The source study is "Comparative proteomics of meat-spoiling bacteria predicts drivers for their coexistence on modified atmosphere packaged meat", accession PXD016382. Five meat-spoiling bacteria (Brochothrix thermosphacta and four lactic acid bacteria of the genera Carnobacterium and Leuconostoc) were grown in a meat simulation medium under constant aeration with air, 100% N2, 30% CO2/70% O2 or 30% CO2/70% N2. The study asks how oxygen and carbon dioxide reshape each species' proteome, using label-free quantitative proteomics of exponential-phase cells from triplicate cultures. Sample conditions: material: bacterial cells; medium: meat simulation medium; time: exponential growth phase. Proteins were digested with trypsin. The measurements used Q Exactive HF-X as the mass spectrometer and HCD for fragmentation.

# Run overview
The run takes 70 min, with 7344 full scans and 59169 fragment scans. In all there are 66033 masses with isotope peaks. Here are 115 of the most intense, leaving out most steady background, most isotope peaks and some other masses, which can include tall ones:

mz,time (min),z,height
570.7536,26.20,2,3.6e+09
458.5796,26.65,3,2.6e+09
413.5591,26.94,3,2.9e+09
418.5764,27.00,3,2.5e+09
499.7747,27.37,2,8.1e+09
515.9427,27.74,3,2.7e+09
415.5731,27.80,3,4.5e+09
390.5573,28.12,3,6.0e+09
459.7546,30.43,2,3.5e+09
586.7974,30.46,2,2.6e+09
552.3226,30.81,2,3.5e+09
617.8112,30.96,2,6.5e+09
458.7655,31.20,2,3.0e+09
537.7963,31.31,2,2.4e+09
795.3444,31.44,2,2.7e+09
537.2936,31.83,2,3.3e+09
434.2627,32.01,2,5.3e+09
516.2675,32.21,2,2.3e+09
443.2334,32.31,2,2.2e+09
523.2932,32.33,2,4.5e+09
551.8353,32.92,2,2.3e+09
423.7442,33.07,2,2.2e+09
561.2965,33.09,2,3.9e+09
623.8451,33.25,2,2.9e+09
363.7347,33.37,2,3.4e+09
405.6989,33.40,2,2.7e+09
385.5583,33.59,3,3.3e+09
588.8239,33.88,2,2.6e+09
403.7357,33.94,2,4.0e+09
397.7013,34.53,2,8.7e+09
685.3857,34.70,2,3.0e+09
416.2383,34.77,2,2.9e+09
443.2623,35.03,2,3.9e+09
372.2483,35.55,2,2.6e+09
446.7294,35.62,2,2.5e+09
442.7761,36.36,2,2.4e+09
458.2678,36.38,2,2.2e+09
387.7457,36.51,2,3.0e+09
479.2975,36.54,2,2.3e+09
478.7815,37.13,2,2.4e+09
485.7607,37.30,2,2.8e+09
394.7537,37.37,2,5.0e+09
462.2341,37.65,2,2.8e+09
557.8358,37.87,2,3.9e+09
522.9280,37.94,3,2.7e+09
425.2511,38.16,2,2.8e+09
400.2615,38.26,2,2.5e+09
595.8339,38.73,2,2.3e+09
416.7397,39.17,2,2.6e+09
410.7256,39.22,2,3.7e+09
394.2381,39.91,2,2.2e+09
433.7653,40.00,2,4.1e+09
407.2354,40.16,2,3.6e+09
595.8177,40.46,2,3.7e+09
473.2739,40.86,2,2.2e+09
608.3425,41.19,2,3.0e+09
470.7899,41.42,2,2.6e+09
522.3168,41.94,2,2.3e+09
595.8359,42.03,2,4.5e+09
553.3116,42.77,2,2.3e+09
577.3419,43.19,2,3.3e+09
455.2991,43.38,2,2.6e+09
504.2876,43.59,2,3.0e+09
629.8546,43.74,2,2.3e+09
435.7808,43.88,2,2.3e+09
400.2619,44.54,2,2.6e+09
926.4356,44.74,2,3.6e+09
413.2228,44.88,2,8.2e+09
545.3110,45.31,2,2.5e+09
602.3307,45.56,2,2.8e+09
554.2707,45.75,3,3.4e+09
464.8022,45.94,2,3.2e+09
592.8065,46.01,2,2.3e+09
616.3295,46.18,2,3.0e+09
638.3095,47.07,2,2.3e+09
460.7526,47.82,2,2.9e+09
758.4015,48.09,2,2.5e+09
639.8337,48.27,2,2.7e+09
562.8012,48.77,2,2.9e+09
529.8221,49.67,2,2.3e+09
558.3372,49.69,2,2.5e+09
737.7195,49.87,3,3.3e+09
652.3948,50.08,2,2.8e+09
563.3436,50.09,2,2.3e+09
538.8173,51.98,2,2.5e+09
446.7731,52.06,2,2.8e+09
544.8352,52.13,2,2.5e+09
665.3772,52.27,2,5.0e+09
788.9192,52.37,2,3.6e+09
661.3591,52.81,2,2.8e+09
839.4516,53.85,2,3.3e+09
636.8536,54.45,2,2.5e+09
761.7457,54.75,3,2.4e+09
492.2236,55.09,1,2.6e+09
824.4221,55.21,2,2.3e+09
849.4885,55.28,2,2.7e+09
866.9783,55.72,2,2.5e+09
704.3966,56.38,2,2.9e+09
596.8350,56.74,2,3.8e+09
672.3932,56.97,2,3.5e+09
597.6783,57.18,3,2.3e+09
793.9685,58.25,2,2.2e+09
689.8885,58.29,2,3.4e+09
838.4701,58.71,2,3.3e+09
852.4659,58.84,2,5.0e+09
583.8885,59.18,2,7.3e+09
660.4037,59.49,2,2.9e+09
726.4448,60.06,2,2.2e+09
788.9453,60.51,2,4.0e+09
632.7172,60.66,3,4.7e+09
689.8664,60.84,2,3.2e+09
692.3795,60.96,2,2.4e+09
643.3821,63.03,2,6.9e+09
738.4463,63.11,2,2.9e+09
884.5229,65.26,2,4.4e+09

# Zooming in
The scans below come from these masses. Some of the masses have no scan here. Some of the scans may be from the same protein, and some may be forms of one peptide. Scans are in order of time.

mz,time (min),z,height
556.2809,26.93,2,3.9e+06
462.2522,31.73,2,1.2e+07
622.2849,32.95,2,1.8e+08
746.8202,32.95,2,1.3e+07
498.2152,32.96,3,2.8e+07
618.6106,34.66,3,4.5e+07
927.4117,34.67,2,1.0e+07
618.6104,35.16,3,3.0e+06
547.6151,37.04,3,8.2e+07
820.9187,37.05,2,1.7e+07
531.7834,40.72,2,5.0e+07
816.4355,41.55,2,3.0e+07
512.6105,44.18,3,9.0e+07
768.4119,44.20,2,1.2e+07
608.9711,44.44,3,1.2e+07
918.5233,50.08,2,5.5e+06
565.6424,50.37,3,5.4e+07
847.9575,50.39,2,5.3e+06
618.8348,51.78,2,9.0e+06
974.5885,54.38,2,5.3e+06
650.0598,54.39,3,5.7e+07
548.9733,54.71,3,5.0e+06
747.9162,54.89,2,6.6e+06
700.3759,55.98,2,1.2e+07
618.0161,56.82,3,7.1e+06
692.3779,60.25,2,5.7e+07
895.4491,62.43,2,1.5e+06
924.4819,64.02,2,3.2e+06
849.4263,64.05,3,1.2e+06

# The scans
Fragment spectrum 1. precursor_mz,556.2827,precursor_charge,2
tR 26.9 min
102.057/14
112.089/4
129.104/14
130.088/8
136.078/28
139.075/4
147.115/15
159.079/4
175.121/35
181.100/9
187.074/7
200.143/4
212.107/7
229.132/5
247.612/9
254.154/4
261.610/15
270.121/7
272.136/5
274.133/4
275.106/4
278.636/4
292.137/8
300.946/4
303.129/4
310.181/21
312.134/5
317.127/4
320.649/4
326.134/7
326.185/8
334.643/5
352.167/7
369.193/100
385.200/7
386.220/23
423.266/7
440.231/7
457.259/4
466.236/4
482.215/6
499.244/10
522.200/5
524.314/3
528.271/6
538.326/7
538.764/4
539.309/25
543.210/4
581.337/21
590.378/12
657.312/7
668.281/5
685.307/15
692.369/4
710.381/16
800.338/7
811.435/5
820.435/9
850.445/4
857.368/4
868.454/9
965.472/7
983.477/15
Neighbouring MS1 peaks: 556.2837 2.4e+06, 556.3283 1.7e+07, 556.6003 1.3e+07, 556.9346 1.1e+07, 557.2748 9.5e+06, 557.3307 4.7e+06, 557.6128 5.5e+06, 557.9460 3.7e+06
Peak assignments: 130.09 = y1-NH3 | 136.08 = imm(Y) | 147.12 = y1 | 275.11 = b2-NH3 | 466.24 = y8-NH3^2+ | 590.38 = y5 | 820.44 = y7
Candidate peptides:
1. YQDDPAFKK, 0.90

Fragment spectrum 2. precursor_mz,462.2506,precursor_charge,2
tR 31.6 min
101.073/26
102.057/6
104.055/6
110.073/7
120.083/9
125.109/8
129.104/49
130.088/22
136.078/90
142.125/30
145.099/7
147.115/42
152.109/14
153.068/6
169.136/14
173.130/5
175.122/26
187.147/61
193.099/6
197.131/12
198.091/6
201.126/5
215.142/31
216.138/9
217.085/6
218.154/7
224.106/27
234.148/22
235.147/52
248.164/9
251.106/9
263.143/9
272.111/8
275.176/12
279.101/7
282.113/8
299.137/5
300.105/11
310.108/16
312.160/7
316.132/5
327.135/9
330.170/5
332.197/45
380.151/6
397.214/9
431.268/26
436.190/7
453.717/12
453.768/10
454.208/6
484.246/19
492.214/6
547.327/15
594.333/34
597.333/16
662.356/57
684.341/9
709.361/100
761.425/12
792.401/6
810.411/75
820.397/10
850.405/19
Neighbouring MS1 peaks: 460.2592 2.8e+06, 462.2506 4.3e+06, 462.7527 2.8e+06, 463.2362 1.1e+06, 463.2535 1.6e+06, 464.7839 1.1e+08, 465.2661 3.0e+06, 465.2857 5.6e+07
Peak assignments: 129.10 = y1-H2O | 130.09 = y1-NH3 | 136.08 = imm(Y) | 147.12 = y1 | 187.15 = a2 | 197.13 = b2-H2O | 201.13 = y2-NH3 | 215.14 = b2 | 216.14 = y5^2+ | 217.09 = internal TD | 218.15 = y2 | 235.15 = internal YV-CO | 251.11 = internal DY-CO | 263.14 = internal YV | 275.18 = y3 | 279.10 = internal DY | 312.16 = b3-H2O | 330.17 = b3 | 332.20 = y4 | 380.15 = internal TDY | 431.27 = y5 | 594.33 = y6 | 709.36 = y7 | 792.40 = y8-H2O | 810.41 = y8
Candidate peptides:
1. LTDYVGGAK, 0.99

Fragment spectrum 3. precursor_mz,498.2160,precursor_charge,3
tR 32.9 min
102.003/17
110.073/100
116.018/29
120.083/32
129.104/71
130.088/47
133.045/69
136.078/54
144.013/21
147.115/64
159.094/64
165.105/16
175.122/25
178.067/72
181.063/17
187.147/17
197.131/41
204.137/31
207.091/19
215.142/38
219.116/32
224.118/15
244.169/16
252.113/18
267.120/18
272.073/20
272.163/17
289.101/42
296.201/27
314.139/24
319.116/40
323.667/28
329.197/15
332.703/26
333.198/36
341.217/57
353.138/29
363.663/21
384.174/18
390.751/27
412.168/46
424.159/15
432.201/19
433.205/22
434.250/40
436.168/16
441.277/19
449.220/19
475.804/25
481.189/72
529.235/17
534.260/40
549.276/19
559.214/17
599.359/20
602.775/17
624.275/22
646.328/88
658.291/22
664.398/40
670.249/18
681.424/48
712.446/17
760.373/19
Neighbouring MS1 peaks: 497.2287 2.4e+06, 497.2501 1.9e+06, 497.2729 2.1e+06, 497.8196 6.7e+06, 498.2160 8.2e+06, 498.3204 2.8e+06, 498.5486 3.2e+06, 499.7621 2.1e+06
Peak assignments: 110.07 = imm(H) | 120.08 = imm(F) | 129.10 = y1-H2O | 130.09 = y1-NH3 | 133.05 = a1 | 147.12 = y1 | 159.09 = imm(W) | 272.07 = b2-NH3 | 289.10 = b2 | 314.14 = internal PDT | 323.67 = y5^2+ | 333.20 = y2 | 424.16 = b6^2+ | 434.25 = y3 | 436.17 = b3 | 449.22 = y7^2+ | 529.24 = y8^2+ | 549.28 = y4 | 559.21 = internal FC(+57.02)HN | 602.78 = y9^2+ | 646.33 = y5 | 658.29 = y10-NH3^2+ | 760.37 = y6
Candidate peptides:
1. C(+57.02)QFC(+57.02)HNPDTWK, 0.99

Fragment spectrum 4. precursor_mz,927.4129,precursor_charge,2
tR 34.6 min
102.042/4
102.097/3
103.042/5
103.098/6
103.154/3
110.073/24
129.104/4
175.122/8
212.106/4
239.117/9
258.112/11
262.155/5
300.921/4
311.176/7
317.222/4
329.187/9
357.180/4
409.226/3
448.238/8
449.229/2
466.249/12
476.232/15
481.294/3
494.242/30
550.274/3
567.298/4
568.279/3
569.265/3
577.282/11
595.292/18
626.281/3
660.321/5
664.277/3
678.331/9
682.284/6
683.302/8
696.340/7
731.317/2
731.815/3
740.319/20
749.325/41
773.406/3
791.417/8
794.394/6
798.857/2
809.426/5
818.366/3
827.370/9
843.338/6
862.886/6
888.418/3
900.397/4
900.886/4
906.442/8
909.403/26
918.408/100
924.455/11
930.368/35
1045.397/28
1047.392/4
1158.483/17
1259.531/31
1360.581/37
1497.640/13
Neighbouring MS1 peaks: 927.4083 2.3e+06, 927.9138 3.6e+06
Peak assignments: 110.07 = imm(H) | 175.12 = y1 | 239.12 = internal HT | 258.11 = b3 | 262.16 = y2 | 329.19 = a4 | 357.18 = b4 | 409.23 = y3 | 466.25 = a5 | 476.23 = b5-H2O | 494.24 = b5 | 567.30 = a6 | 577.28 = b6-H2O | 595.29 = b6 | 626.28 = y5 | 678.33 = b7-H2O | 683.30 = y6 | 696.34 = b7 | 740.32 = y13-H2O^2+ | 749.33 = y13^2+ | 791.42 = b8-H2O | 798.86 = y14^2+ | 809.43 = b8 | 818.37 = y15-H2O^2+ | 827.37 = y15^2+ | 843.34 = y7 | 862.89 = y16^2+ | 906.44 = b9-H2O | 918.41 = prec-H2O^2+ | 924.46 = b9 | 930.37 = y8 | 1045.40 = y9 | 1158.48 = y10 | 1259.53 = y11 | 1360.58 = y12 | 1497.64 = y13
Candidate peptides:
1. EAGVHTTIDSC(+57.02)GGC(+57.02)FSR, 0.99

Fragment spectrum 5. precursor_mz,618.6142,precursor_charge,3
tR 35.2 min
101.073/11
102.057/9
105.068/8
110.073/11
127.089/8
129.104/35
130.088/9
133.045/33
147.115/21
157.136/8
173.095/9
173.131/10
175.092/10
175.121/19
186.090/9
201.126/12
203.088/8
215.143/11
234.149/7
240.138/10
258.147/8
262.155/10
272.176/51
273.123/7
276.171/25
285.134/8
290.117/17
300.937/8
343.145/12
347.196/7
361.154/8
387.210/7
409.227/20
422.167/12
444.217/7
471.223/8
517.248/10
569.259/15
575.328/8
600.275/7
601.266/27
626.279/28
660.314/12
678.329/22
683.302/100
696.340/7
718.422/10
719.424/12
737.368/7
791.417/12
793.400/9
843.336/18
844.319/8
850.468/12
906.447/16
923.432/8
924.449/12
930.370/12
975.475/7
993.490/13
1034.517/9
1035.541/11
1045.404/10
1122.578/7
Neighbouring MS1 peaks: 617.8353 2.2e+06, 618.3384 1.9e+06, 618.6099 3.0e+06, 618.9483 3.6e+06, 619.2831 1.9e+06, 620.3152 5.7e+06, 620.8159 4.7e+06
Same neutral mass as scan 4, in a different charge state. Recurring here: scan 4's y1, y2, y3, y5, y6, y7, y8 and y9.
Peak assignments: 102.06 = a1 | 110.07 = imm(H) | 133.05 = imm(C(cam)) | 173.10 = a2 | 175.12 = y1 | 262.16 = y2 | 285.13 = y4^2+ | 409.23 = y3 | 422.17 = y7^2+ | 569.26 = y4 | 626.28 = y5 | 678.33 = b7-H2O | 683.30 = y6 | 696.34 = b7 | 791.42 = b8-H2O | 843.34 = y7 | 906.45 = b9-H2O | 924.45 = b9 | 930.37 = y8 | 993.49 = b10-H2O | 1045.40 = y9
Candidate peptides:
1. EAGVHTTIDSC(+57.02)GGC(+57.02)FSR, 0.90

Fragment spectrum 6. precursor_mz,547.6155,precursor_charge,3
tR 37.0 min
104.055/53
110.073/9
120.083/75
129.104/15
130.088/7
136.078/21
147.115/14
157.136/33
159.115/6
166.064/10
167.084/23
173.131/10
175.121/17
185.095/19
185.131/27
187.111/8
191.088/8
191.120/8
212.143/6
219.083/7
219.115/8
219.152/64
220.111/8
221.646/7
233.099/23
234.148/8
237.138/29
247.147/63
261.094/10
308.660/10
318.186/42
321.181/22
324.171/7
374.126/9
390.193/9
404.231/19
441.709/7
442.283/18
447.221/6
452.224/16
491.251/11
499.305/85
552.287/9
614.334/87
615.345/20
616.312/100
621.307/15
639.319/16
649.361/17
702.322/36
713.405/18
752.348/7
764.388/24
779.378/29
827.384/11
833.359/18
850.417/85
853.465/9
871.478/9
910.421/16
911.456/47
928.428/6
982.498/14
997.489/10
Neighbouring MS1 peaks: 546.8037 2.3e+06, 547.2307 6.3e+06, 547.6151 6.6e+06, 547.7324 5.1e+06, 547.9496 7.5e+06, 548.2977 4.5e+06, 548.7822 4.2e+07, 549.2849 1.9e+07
Peak assignments: 104.06 = imm(M) | 110.07 = imm(H) | 175.12 = y1 | 221.65 = y4^2+ | 237.14 = b2 | 324.17 = b3 | 442.28 = y4 | 499.31 = y5 | 552.29 = b5 | 614.33 = y6 | 621.31 = b6-H2O | 639.32 = b6 | 713.41 = y7 | 752.35 = b7-H2O | 827.38 = b8 | 853.47 = y9-H2O | 871.48 = y9 | 910.42 = b9-H2O | 928.43 = b9
Candidate peptides:
1. VHSVESMGTVDGPGIR, 0.99

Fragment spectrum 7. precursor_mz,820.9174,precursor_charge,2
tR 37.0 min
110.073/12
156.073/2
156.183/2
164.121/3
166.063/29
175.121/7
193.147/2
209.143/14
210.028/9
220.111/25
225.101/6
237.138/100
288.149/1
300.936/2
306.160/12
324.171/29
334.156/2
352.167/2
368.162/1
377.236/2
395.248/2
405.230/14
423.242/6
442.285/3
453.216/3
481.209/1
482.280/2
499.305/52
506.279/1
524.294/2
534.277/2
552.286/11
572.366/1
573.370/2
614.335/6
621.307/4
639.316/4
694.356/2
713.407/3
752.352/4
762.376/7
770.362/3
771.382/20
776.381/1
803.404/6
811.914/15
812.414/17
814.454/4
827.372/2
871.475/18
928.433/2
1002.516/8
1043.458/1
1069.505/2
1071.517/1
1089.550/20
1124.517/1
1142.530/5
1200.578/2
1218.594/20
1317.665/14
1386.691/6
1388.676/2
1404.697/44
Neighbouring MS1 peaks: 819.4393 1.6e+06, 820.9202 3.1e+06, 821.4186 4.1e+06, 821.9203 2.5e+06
The same neutral mass as scan 6, in a different charge state and at about the same time. The peaks in common include that scan's b6, b9, y1, y4, y5, y6, y7 and y9.
Peak assignments: 110.07 = imm(H) | 175.12 = y1 | 209.14 = a2 | 225.10 = internal HS | 237.14 = b2 | 306.16 = b3-H2O | 324.17 = b3 | 395.25 = a4 | 405.23 = b4-H2O | 423.24 = b4 | 442.29 = y4 | 453.22 = internal HSVE | 482.28 = y5-NH3 | 499.31 = y5 | 534.28 = b5-H2O | 552.29 = b5 | 614.34 = y6 | 621.31 = b6-H2O | 639.32 = b6 | 713.41 = y7 | 752.35 = b7-H2O | 762.38 = y15-H2O^2+ | 770.36 = b7 | 771.38 = y15^2+ | 811.91 = prec-H2O^2+ | 812.41 = prec-H2O^2+ isotope | 814.45 = y8 | 871.48 = y9 | 928.43 = b9 | 1002.52 = y10 | 1089.55 = y11 | 1124.52 = b11-H2O | 1142.53 = b11 | 1200.58 = y12-H2O | 1218.59 = y12 | 1317.67 = y13 | 1386.69 = y14-H2O | 1404.70 = y14
Candidate peptides:
1. VHSVESMGTVDGPGIR, 0.99

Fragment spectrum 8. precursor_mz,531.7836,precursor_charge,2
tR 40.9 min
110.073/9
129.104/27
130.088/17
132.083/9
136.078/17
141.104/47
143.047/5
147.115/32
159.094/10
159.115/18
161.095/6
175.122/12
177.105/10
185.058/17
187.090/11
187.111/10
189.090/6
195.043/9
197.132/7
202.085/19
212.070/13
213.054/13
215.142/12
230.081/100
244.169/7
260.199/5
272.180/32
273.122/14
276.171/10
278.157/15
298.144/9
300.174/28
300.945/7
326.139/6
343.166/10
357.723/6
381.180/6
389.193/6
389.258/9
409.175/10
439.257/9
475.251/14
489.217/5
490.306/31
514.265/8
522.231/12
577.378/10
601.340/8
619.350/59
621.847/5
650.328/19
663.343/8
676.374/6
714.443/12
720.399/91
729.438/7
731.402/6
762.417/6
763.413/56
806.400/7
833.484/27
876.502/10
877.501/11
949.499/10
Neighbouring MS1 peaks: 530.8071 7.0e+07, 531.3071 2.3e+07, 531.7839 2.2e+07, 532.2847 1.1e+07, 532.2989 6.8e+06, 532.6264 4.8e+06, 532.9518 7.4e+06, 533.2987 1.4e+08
Peak assignments: 175.12 = y1 | 202.09 = a2 | 212.07 = b2-H2O | 213.05 = b2-NH3 | 230.08 = b2 | 276.17 = y2 | 326.14 = b3-NH3 | 343.17 = b3 | 389.26 = y3 | 490.31 = y4 | 601.34 = y5-H2O | 619.35 = y5 | 720.40 = y6 | 833.48 = y7
Candidate peptides:
1. DNLTETLTR, 0.99

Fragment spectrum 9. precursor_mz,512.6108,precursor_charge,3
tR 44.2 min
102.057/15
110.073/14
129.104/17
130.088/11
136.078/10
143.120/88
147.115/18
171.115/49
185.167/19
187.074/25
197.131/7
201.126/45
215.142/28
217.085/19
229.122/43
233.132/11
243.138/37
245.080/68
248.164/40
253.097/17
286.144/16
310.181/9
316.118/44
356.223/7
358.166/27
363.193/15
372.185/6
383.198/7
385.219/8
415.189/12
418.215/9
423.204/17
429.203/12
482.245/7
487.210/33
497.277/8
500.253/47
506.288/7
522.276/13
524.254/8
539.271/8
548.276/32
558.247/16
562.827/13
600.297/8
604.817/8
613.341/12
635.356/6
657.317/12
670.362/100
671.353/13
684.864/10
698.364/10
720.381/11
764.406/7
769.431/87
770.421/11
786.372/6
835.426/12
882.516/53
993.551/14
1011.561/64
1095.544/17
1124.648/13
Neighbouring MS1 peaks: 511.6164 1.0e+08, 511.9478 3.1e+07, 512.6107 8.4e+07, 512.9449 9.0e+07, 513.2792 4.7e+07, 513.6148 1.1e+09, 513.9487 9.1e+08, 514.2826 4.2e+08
Peak assignments: 102.06 = imm(E) | 110.07 = imm(H) | 129.10 = y1-H2O | 130.09 = y1-NH3 | 136.08 = imm(Y) | 147.12 = y1 | 201.13 = a2 | 229.12 = b2 | 310.18 = y2 | 418.22 = y7^2+ | 539.27 = y9-H2O^2+ | 548.28 = y9^2+ | 604.82 = y10^2+ | 698.36 = y6 | 835.43 = y7 | 1095.54 = y9
Candidate peptides:
1. VEVLPYHTMGVYK, 0.99

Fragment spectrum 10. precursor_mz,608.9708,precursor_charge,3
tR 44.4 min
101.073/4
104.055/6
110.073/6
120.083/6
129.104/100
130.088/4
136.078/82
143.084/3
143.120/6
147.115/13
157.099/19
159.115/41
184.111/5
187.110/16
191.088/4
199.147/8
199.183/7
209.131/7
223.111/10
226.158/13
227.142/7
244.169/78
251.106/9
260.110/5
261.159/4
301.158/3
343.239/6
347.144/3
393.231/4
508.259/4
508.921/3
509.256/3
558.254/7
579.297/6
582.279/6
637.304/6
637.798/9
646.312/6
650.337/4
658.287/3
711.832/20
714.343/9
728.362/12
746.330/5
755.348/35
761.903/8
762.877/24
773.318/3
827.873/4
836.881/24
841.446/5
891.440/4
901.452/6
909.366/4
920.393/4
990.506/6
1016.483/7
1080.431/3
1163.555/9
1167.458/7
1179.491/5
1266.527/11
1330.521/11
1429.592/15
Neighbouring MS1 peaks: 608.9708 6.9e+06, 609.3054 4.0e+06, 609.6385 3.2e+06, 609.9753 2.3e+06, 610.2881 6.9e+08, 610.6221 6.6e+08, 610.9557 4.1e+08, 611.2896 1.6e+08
Peak assignments: 110.07 = imm(H) | 129.10 = y1-H2O | 130.09 = y1-NH3 | 147.12 = y1 | 159.12 = a2 | 187.11 = b2 | 261.16 = y2 | 301.16 = b3 | 508.92 = y13^3+ | 509.26 = y13^3+ isotope | 558.25 = y4 | 728.36 = y6 | 762.88 = y13^2+ | 841.45 = y7
Candidate peptides:
1. SVNPPDSTWLGIC(+57.02)HNK, 0.99

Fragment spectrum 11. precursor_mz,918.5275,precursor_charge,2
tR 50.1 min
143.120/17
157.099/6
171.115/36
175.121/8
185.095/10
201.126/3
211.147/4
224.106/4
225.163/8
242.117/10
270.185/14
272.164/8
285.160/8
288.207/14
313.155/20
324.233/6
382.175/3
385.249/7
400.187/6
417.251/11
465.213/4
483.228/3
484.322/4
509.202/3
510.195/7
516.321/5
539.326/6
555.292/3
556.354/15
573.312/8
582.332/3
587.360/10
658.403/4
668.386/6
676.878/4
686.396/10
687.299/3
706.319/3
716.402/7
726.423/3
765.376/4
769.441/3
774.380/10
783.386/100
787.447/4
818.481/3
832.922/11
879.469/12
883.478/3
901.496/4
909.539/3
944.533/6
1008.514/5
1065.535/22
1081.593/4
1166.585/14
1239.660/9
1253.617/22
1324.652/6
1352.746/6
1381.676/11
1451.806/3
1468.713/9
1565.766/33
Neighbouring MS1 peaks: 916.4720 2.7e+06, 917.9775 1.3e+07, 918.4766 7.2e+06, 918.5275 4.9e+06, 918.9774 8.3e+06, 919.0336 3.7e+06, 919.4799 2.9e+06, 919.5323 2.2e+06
Peak assignments: 175.12 = y1 | 201.13 = b2 | 272.16 = b3 | 288.21 = y2 | 385.25 = b4 | 484.32 = b5 | 658.40 = y5 | 676.88 = y13^2+ | 818.48 = y16^2+ | 944.53 = y9 | 1081.59 = y10 | 1239.66 = y12 | 1352.75 = y13 | 1451.81 = y14
Candidate peptides:
1. TVAIVIGTHGASAEQLLR, 0.90
Apparently also in the isolation window: GIVPSGASTGEYEAVELR, 2+, precursor 917.98. Ions: 171.12 = b2 | 270.19 = b3 | 417.25 = y3 | 516.32 = y4 | 582.33 = b7 | 587.36 = y5 | 716.40 = y6 | 879.47 = y7 | 1008.51 = y8 | 1065.54 = y9 | 1166.59 = y10 | 1253.62 = y11 | 1324.65 = y12 | 1381.68 = y13 | 1468.71 = y14 | 1565.77 = y15

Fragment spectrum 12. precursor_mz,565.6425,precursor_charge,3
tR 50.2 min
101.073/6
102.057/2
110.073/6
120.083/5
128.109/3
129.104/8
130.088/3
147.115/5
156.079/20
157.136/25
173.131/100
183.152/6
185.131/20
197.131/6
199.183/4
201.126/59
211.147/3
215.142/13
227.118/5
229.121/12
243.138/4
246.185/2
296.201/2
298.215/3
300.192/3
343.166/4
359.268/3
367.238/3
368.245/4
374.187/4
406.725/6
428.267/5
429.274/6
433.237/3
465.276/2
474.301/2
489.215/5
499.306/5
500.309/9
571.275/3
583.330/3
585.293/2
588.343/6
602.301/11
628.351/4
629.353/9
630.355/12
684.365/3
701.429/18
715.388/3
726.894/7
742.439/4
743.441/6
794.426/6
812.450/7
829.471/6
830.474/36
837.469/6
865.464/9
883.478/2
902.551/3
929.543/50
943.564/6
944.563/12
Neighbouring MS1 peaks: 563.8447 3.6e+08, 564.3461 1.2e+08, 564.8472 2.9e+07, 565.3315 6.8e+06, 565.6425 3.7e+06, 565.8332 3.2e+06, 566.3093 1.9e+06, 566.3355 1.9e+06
Peak assignments: 102.06 = a1 | 110.07 = imm(H) | 120.08 = imm(F) | 156.08 = y1 | 215.14 = a2 | 227.12 = y2 | 243.14 = b2 | 374.19 = y3 | 406.73 = b7^2+ | 433.24 = b8-H2O^2+ | 489.22 = y4 | 583.33 = b5-H2O | 602.30 = y5 | 715.39 = y6 | 726.89 = y13^2+ | 794.43 = b7-H2O | 865.46 = b8-H2O | 883.48 = b8
Candidate peptides:
1. ELTTRPNAPILDFAH, 0.99

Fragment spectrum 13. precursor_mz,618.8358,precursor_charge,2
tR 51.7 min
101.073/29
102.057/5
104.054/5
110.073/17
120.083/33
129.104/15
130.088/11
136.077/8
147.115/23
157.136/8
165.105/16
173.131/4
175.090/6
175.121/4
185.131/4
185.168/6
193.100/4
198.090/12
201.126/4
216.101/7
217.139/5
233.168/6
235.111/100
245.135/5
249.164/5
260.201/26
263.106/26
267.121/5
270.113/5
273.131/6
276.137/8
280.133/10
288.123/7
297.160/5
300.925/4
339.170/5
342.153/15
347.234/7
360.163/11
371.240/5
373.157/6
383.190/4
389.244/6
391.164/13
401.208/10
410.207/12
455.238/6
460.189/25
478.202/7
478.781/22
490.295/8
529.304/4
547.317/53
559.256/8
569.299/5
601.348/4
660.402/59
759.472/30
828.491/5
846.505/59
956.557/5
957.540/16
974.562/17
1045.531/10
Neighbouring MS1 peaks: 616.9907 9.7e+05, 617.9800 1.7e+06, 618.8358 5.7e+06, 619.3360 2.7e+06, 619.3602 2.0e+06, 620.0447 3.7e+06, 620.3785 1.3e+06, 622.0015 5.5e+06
Peak assignments: 101.07 = imm(Q) | 102.06 = imm(E) | 120.08 = imm(F) | 129.10 = y1-H2O | 130.09 = y1-NH3 | 147.12 = y1 | 198.09 = internal QS-H2O | 216.10 = internal QS | 235.11 = a2 | 260.20 = y2 | 263.11 = b2 | 270.11 = internal GTE-H2O | 276.14 = internal FQ | 288.12 = internal GTE | 373.16 = b3-H2O | 389.24 = y3 | 391.16 = b3 | 401.21 = internal IGTE | 460.19 = b4-H2O | 478.20 = b4 | 478.78 = y9-H2O^2+ | 490.30 = y4 | 529.30 = y5-H2O | 547.32 = y5 | 559.26 = b5-H2O | 660.40 = y6 | 759.47 = y7 | 828.49 = y8-H2O | 846.51 = y8 | 956.56 = y9-H2O | 957.54 = y9-NH3 | 974.56 = y9
Candidate peptides:
1. DFQSVIGTEIK, 0.99

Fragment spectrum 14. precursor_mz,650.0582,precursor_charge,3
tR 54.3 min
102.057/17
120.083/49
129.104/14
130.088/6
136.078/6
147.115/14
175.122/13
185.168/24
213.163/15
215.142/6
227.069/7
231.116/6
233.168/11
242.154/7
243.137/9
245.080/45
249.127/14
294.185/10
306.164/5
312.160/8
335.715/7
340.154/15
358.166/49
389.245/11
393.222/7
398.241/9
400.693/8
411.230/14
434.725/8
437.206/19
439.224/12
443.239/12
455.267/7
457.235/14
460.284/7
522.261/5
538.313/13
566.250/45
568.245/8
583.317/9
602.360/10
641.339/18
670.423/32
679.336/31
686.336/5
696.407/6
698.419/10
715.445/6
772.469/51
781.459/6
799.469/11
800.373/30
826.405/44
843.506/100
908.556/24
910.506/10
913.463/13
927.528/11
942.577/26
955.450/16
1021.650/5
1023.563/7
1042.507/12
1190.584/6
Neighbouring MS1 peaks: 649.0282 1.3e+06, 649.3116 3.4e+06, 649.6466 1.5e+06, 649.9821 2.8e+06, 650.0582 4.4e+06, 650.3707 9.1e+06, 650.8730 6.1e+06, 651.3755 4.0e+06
Peak assignments: 102.06 = imm(E) | 129.10 = y1-H2O | 130.09 = y1-NH3 | 147.12 = y1 | 185.17 = a2 | 213.16 = b2 | 335.72 = y6^2+ | 389.25 = y3 | 398.24 = b7^2+ | 455.27 = y8-H2O^2+ | 460.28 = y4 | 670.42 = y6 | 698.42 = b6 | 781.46 = y7-H2O | 799.47 = y7 | 908.56 = b8 | 910.51 = y8-NH3 | 927.53 = y8 | 1021.65 = b9
Candidate peptides:
1. VILKDEPLLQEPLALEK, 0.99
Apparently also in the isolation window: EDLVAGLNVELK, 2+, precursor 650.37. Ions: 245.08 = b2 | 358.17 = b3 | 457.24 = b4 | 602.36 = y5 | 715.45 = y6 | 772.47 = y7 | 843.51 = y8 | 942.58 = y9

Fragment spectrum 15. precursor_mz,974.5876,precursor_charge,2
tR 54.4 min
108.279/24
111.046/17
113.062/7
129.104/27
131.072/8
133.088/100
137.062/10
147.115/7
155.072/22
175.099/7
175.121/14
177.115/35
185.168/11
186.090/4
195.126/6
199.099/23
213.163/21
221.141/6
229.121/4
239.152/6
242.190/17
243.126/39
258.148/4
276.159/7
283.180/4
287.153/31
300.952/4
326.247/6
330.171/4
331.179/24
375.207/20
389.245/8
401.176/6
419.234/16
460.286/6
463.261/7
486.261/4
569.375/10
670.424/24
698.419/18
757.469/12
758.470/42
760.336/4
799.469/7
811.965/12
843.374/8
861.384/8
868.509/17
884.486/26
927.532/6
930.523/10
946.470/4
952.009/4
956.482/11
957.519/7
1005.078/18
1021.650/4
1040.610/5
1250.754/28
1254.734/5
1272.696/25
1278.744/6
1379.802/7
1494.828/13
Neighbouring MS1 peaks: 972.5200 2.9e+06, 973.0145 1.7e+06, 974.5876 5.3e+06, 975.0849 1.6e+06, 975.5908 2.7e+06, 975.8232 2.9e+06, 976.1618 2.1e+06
Same neutral mass as scan 14, in a different charge state and at about the same time. The peaks in common include that scan's b6, b9, y1, y3, y4, y6, y7 and y8.
Peak assignments: 129.10 = y1-H2O | 147.12 = y1 | 185.17 = a2 | 213.16 = b2 | 258.15 = y2-H2O | 276.16 = y2 | 326.25 = b3 | 389.25 = y3 | 460.29 = y4 | 486.26 = internal LKDE | 569.38 = b5 | 670.42 = y6 | 698.42 = b6 | 799.47 = y7 | 811.97 = y14^2+ | 868.51 = y15^2+ | 927.53 = y8 | 1021.65 = b9 | 1040.61 = y9 | 1250.75 = y11 | 1278.74 = b11 | 1379.80 = y12 | 1494.83 = y13
Candidate peptides:
1. VILKDEPLLQEPLALEK, 0.99

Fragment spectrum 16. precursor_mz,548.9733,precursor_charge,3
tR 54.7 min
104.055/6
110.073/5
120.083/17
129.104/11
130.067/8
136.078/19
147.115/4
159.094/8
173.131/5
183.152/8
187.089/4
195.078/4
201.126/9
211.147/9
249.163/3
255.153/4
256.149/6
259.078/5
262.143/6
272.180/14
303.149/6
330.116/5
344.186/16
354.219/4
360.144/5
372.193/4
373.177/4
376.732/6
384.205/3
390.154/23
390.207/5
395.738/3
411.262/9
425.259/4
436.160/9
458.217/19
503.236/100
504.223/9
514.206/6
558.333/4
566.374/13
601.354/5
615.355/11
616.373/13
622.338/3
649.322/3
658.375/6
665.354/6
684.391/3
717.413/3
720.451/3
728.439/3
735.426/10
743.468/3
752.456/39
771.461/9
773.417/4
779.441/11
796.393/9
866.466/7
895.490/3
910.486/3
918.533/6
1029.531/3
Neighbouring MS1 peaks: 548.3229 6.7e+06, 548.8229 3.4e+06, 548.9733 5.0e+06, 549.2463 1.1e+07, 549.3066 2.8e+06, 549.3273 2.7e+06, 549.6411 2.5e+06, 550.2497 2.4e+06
Peak assignments: 104.06 = imm(M) | 110.07 = imm(H) | 129.10 = a2 | 136.08 = imm(Y) | 147.12 = y1 | 187.09 = y3-NH3^2+ | 262.14 = y2 | 372.19 = y3-H2O | 373.18 = y3-NH3 | 390.21 = y3 | 616.37 = y5 | 622.34 = b7 | 717.41 = b8-H2O | 735.43 = b8 | 773.42 = y14^2+ | 779.44 = y6 | 866.47 = b9 | 910.49 = y7 | 1029.53 = b10
Candidate peptides:
1. VGALHGSLMYLLQDK, 0.99
Apparently also in the isolation window: RPIGSFIFLGPTGVGK, 3+, precursor 549.33. Ions: 558.33 = y6 | 615.36 = y7 | 658.38 = b6 | 728.44 = y8 | 771.46 = b7 | 918.53 = b8

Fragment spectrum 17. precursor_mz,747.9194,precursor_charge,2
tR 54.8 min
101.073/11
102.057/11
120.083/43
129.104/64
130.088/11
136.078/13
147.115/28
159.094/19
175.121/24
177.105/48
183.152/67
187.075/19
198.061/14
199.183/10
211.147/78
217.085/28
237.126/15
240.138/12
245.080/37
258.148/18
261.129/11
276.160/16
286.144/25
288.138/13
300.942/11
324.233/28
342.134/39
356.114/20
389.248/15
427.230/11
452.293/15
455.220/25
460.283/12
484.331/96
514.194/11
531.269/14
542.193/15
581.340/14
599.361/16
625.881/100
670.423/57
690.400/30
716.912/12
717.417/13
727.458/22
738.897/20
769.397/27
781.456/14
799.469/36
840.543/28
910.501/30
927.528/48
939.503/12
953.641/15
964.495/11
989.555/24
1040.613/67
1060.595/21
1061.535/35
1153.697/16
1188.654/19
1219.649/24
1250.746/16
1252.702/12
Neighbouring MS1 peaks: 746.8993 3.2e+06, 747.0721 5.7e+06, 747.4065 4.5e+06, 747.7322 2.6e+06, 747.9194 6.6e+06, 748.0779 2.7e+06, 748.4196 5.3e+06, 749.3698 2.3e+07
Relative to scan 14, this peptide measures about 453.33 Da lighter. Recurring here: that scan's y1, y3, y4, y6, y7 and y8. Shifted by that mass: scan 14's b8 to 455.22 (b4 here).
Peak assignments: 101.07 = imm(Q) | 102.06 = imm(E) | 129.10 = y1-H2O | 130.09 = y1-NH3 | 147.12 = y1 | 217.09 = a2 | 245.08 = b2 | 258.15 = y2-H2O | 276.16 = y2 | 324.23 = internal PLL | 342.13 = b3 | 389.25 = y3 | 452.29 = internal PLLQ | 455.22 = b4 | 460.28 = y4 | 581.34 = internal PLLQE | 625.88 = y11^2+ | 670.42 = y6 | 690.40 = y12^2+ | 781.46 = y7-H2O | 799.47 = y7 | 910.50 = y8-NH3 | 927.53 = y8 | 1040.61 = y9 | 1153.70 = y10 | 1250.75 = y11
Candidate peptides:
1. DEPLLQEPLALEK, 0.99

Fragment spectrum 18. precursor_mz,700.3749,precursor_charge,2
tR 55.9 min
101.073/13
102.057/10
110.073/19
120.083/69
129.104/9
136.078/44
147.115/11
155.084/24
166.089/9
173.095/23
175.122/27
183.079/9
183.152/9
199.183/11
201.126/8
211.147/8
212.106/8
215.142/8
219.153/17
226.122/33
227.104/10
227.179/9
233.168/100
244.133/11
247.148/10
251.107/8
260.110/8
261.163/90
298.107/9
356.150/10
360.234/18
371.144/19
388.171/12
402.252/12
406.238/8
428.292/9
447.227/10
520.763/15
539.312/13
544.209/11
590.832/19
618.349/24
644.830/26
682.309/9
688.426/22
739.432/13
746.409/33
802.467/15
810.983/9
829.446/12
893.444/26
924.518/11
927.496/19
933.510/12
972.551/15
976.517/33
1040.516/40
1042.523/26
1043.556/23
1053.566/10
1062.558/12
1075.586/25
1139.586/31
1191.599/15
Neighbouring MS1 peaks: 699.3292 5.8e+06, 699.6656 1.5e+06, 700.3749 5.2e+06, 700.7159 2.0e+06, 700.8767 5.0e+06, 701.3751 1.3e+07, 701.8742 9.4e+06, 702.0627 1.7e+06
Peak assignments: 101.07 = imm(Q) | 120.08 = imm(F) | 175.12 = y1 | 233.17 = a2 | 261.16 = b2 | 360.23 = b3 | 447.23 = y7^2+ | 520.76 = y8^2+ | 618.35 = y5 | 746.41 = y6 | 829.45 = y7-CH4SO | 893.44 = y7 | 976.52 = y8-CH4SO | 1040.52 = y8 | 1075.59 = y9-CH4SO | 1139.59 = y9
Candidate peptides:
1. FIVFM(+15.99)QGC(+57.02)LLR, 0.99
Apparently also in the isolation window: LPEEMNPFLGVR, 2+, precursor 701.37. Ions: 211.15 = b2 | 688.43 = y6 | 802.47 = y7 | 933.51 = y8 | 1062.56 = y9 | 1191.60 = y10

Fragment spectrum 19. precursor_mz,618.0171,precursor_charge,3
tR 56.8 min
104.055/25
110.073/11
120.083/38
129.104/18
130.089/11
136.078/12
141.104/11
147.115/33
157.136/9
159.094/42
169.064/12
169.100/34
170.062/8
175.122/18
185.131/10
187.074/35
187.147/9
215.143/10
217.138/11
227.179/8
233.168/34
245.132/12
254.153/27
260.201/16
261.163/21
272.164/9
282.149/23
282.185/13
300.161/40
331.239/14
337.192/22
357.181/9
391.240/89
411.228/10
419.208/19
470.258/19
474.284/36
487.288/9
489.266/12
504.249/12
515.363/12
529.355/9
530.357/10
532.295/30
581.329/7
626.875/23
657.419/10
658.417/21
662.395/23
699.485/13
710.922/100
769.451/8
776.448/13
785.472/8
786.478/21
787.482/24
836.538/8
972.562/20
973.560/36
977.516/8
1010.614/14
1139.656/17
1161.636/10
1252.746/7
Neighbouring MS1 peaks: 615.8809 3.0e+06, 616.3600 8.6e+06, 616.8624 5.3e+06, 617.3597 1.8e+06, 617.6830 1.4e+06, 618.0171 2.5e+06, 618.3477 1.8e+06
Peak assignments: 104.06 = imm(M) | 110.07 = imm(H) | 129.10 = y1-H2O | 130.09 = y1-NH3 | 147.12 = y1 | 169.06 = b2-H2O | 187.07 = b2 | 260.20 = y2 | 272.16 = a3 | 282.15 = b3-H2O | 282.19 = internal PAL | 300.16 = b3 | 331.24 = y3 | 411.23 = internal PALE | 515.36 = y5 | 626.88 = y12^2+ | 662.40 = y13^2+ | 699.49 = y7 | 710.92 = y14^2+ | 776.45 = y15^2+ | 1010.61 = y10 | 1139.66 = y11 | 1252.75 = y12
Candidate peptides:
1. EGIMPALESSHAIALALK picked at isotope +1, 0.99

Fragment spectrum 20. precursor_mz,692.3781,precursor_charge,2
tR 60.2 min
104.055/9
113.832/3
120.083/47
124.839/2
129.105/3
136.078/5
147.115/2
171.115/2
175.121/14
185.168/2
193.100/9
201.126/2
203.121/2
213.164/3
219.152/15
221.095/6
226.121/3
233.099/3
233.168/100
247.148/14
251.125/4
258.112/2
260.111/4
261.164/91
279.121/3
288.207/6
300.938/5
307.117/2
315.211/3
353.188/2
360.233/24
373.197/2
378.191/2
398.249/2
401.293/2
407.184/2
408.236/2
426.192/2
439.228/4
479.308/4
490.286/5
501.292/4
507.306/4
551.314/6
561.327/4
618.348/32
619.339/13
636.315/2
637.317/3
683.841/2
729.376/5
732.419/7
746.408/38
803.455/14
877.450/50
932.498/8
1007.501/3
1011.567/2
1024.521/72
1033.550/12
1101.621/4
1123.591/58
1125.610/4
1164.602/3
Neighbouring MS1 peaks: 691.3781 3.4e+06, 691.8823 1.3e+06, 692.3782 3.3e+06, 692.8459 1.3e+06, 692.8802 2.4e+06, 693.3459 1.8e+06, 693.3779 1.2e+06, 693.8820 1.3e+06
Relative to scan 18, the neutral mass is about 15.99 Da lighter. Recurring here: scan 18's b2, b3, y1, y5 and y6. Shifted by that mass, divided by the ion's charge: scan 18's y7 to 877.45, y7^2+ to 439.23, y8 to 1024.52, y9 to 1123.59.
Peak assignments: 104.06 = imm(M) | 120.08 = imm(F) | 175.12 = y1 | 185.17 = internal IV-CO | 213.16 = internal IV | 219.15 = internal VF-CO | 233.17 = a2 | 247.15 = internal VF | 251.13 = internal FM-CO | 260.11 = internal MQ | 261.16 = b2 | 279.12 = internal FM | 288.21 = y2 | 360.23 = b3 | 378.19 = internal VFM | 401.29 = y3 | 439.23 = y7^2+ | 479.31 = a4 | 507.31 = b4 | 561.33 = y4 | 618.35 = y5 | 729.38 = y6-NH3 | 746.41 = y6 | 877.45 = y7 | 1007.50 = y8-NH3 | 1024.52 = y8 | 1123.59 = y9
Candidate peptides:
1. FIVFMQGC(+57.02)LLR, 0.99
Apparently also in the isolation window: GYMTEAIEAMIR, 2+, precursor 692.84. Ions: 221.10 = b2 | 490.29 = y4 | 732.42 = y6 | 803.46 = y7 | 932.50 = y8 | 1033.55 = y9

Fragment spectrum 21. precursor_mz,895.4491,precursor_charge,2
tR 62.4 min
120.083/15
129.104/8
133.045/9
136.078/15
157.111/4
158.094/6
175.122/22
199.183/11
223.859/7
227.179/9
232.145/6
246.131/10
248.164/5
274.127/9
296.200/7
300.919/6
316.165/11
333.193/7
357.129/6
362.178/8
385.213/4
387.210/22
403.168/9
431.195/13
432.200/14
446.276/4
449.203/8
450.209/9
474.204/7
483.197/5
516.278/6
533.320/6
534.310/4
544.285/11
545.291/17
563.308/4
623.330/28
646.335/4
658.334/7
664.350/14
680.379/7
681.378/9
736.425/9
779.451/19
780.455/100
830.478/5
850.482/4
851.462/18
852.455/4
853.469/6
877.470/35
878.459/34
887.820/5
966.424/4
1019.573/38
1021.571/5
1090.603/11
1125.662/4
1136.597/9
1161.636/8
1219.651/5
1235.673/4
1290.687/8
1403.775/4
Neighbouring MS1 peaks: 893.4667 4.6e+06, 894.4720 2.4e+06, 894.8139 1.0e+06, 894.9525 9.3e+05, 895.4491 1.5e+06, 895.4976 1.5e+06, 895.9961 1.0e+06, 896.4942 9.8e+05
Peak assignments: 120.08 = imm(F) | 129.10 = y1-H2O | 136.08 = imm(Y) | 248.16 = y2 | 483.20 = b4 | 736.43 = y6 | 851.46 = y7 | 1021.57 = y9 | 1136.60 = y10 | 1235.67 = y11
Candidate peptides:
1. FGYDAVDGLDEFLVTK picked at isotope +1, 0.90

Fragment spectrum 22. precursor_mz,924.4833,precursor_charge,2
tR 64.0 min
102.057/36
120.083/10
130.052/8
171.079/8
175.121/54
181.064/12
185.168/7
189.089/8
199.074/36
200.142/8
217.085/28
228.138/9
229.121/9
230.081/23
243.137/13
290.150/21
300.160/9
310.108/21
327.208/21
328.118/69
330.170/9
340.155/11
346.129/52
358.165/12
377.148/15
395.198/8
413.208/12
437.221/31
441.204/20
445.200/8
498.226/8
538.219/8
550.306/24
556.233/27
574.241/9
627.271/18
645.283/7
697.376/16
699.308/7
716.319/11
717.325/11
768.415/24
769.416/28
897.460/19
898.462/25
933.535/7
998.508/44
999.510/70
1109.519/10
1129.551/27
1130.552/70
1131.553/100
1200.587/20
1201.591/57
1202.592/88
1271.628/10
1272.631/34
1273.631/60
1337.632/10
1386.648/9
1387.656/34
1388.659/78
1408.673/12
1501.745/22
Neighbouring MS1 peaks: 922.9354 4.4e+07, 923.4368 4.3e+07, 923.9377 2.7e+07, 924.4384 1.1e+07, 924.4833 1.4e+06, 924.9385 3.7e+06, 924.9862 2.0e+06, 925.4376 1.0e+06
Peak assignments: 120.08 = imm(F) | 175.12 = y1 | 185.17 = a2 | 327.21 = b3 | 716.32 = y6-H2O | 1109.52 = y9 | 1337.63 = y11 | 1408.67 = y12
Candidate peptides:
1. VINIADIDFLQDMANR, 0.90
Apparently also in the isolation window: ESELDAAMTEAFLFDR, 2+, precursor 922.94. Ions: 217.09 = b2 | 290.15 = y2 | 346.13 = b3 | 437.22 = y3 | 550.31 = y4 | 574.24 = b5 | 645.28 = b6 | 697.38 = y5 | 768.42 = y6 | 897.46 = y7 | 998.51 = y8 | 1129.55 = y9 | 1200.59 = y10 | 1271.63 = y11 | 1386.65 = y12

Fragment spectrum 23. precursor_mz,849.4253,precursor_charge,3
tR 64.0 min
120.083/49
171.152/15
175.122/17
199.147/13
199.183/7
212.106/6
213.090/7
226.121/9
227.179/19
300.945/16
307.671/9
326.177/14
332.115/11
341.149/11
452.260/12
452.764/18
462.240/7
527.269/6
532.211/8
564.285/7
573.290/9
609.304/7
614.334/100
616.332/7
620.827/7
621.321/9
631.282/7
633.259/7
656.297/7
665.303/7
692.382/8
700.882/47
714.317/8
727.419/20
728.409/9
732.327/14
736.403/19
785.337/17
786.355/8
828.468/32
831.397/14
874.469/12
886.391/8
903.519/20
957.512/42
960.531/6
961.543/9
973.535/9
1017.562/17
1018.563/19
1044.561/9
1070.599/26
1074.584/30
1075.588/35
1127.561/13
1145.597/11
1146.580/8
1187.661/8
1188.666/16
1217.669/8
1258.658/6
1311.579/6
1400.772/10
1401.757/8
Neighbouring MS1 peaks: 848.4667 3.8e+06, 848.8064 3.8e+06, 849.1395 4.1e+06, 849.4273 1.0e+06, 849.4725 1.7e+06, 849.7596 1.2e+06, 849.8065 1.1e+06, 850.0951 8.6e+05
Peak assignments: 120.08 = imm(F) | 175.12 = y1 | 307.67 = y5^2+ | 332.12 = b3 | 341.15 = internal DPQ | 614.33 = y5 | 727.42 = y6 | 785.34 = b7 | 828.47 = y7 | 886.39 = b8 | 957.51 = y8 | 1070.60 = y9 | 1217.67 = y10 | 1311.58 = b12-H2O
Candidate peptides:
1. TDDPQDLTDLNTFIETLPNVER, 0.90

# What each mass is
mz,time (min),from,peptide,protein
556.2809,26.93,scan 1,YQDDPAFKK,trpB
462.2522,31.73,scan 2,LTDYVGGAK,trpB
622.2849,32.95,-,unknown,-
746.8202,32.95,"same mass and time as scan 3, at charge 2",C(+57.02)QFC(+57.02)HNPDTWK,pflA
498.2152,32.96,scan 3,C(+57.02)QFC(+57.02)HNPDTWK,pflA
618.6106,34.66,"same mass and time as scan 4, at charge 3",EAGVHTTIDSC(+57.02)GGC(+57.02)FSR,pflA
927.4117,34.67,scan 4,EAGVHTTIDSC(+57.02)GGC(+57.02)FSR,pflA
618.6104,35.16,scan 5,EAGVHTTIDSC(+57.02)GGC(+57.02)FSR,pflA
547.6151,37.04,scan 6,VHSVESMGTVDGPGIR,pflA
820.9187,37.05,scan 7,VHSVESMGTVDGPGIR,pflA
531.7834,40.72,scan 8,DNLTETLTR,UPF0637 protein CNY62_02315 (A0A1D2LTP5)
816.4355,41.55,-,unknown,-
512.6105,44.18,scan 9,VEVLPYHTMGVYK,pflA
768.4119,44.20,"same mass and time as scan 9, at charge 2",VEVLPYHTMGVYK,pflA
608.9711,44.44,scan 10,SVNPPDSTWLGIC(+57.02)HNK,UPF0637 protein CNY62_02315 (A0A1D2LTP5)
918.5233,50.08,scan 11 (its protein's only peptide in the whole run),TVAIVIGTHGASAEQLLR,levD (rests on one peptide)
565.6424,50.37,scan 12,ELTTRPNAPILDFAH,pflA
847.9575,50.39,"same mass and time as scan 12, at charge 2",ELTTRPNAPILDFAH,pflA
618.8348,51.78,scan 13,DFQSVIGTEIK,trpB
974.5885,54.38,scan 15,VILKDEPLLQEPLALEK,UPF0637 protein CNY62_02315 (A0A1D2LTP5)
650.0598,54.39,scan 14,VILKDEPLLQEPLALEK,UPF0637 protein CNY62_02315 (A0A1D2LTP5)
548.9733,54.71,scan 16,VGALHGSLMYLLQDK,trpB
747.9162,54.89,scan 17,DEPLLQEPLALEK,UPF0637 protein CNY62_02315 (A0A1D2LTP5)
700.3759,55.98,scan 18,FIVFM(+15.99)QGC(+57.02)LLR,pflA
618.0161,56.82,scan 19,EGIMPALESSHAIALALK picked at isotope +1,trpB
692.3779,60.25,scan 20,FIVFMQGC(+57.02)LLR,pflA
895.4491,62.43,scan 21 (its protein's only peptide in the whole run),FGYDAVDGLDEFLVTK picked at isotope +1,Phage portal protein (A0A291BW59) (rests on one peptide)
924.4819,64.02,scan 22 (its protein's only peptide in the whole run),VINIADIDFLQDMANR,Phage portal protein (A0A291BW59) (rests on one peptide)
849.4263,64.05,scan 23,TDDPQDLTDLNTFIETLPNVER,pflA

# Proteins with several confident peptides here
- Scans 1, 2, 13, 16 and 19: 5 peptides of Tryptophan synthase beta chain (trpB, A0A1D2K6U1). These scans cover residues 38-46, 68-76, 207-217, 280-294 and 347-364 of its 399 residues.
- Scans 3, 4, 5, 6, 7, 9, 12, 18, 20 and 23: 7 peptides of Pyruvate formate-lyase-activating enzyme (pflA, A0A1D2L398). These scans cover residues 9-46, 99-115, 147-161 and 181-215 of its 249 residues.
- Scans 8, 10, 14, 15 and 17: 4 peptides of UPF0637 protein CNY62_02315 (CNY62_02315, A0A1D2LTP5). These scans cover residues 64-79, 148-156 and 170-186 of its 205 residues.
- Scans 21 and 22: 2 peptides of Phage portal protein (CNY62_02475, A0A291BW59). These scans cover residues 16-31 and 361-376 of its 392 residues.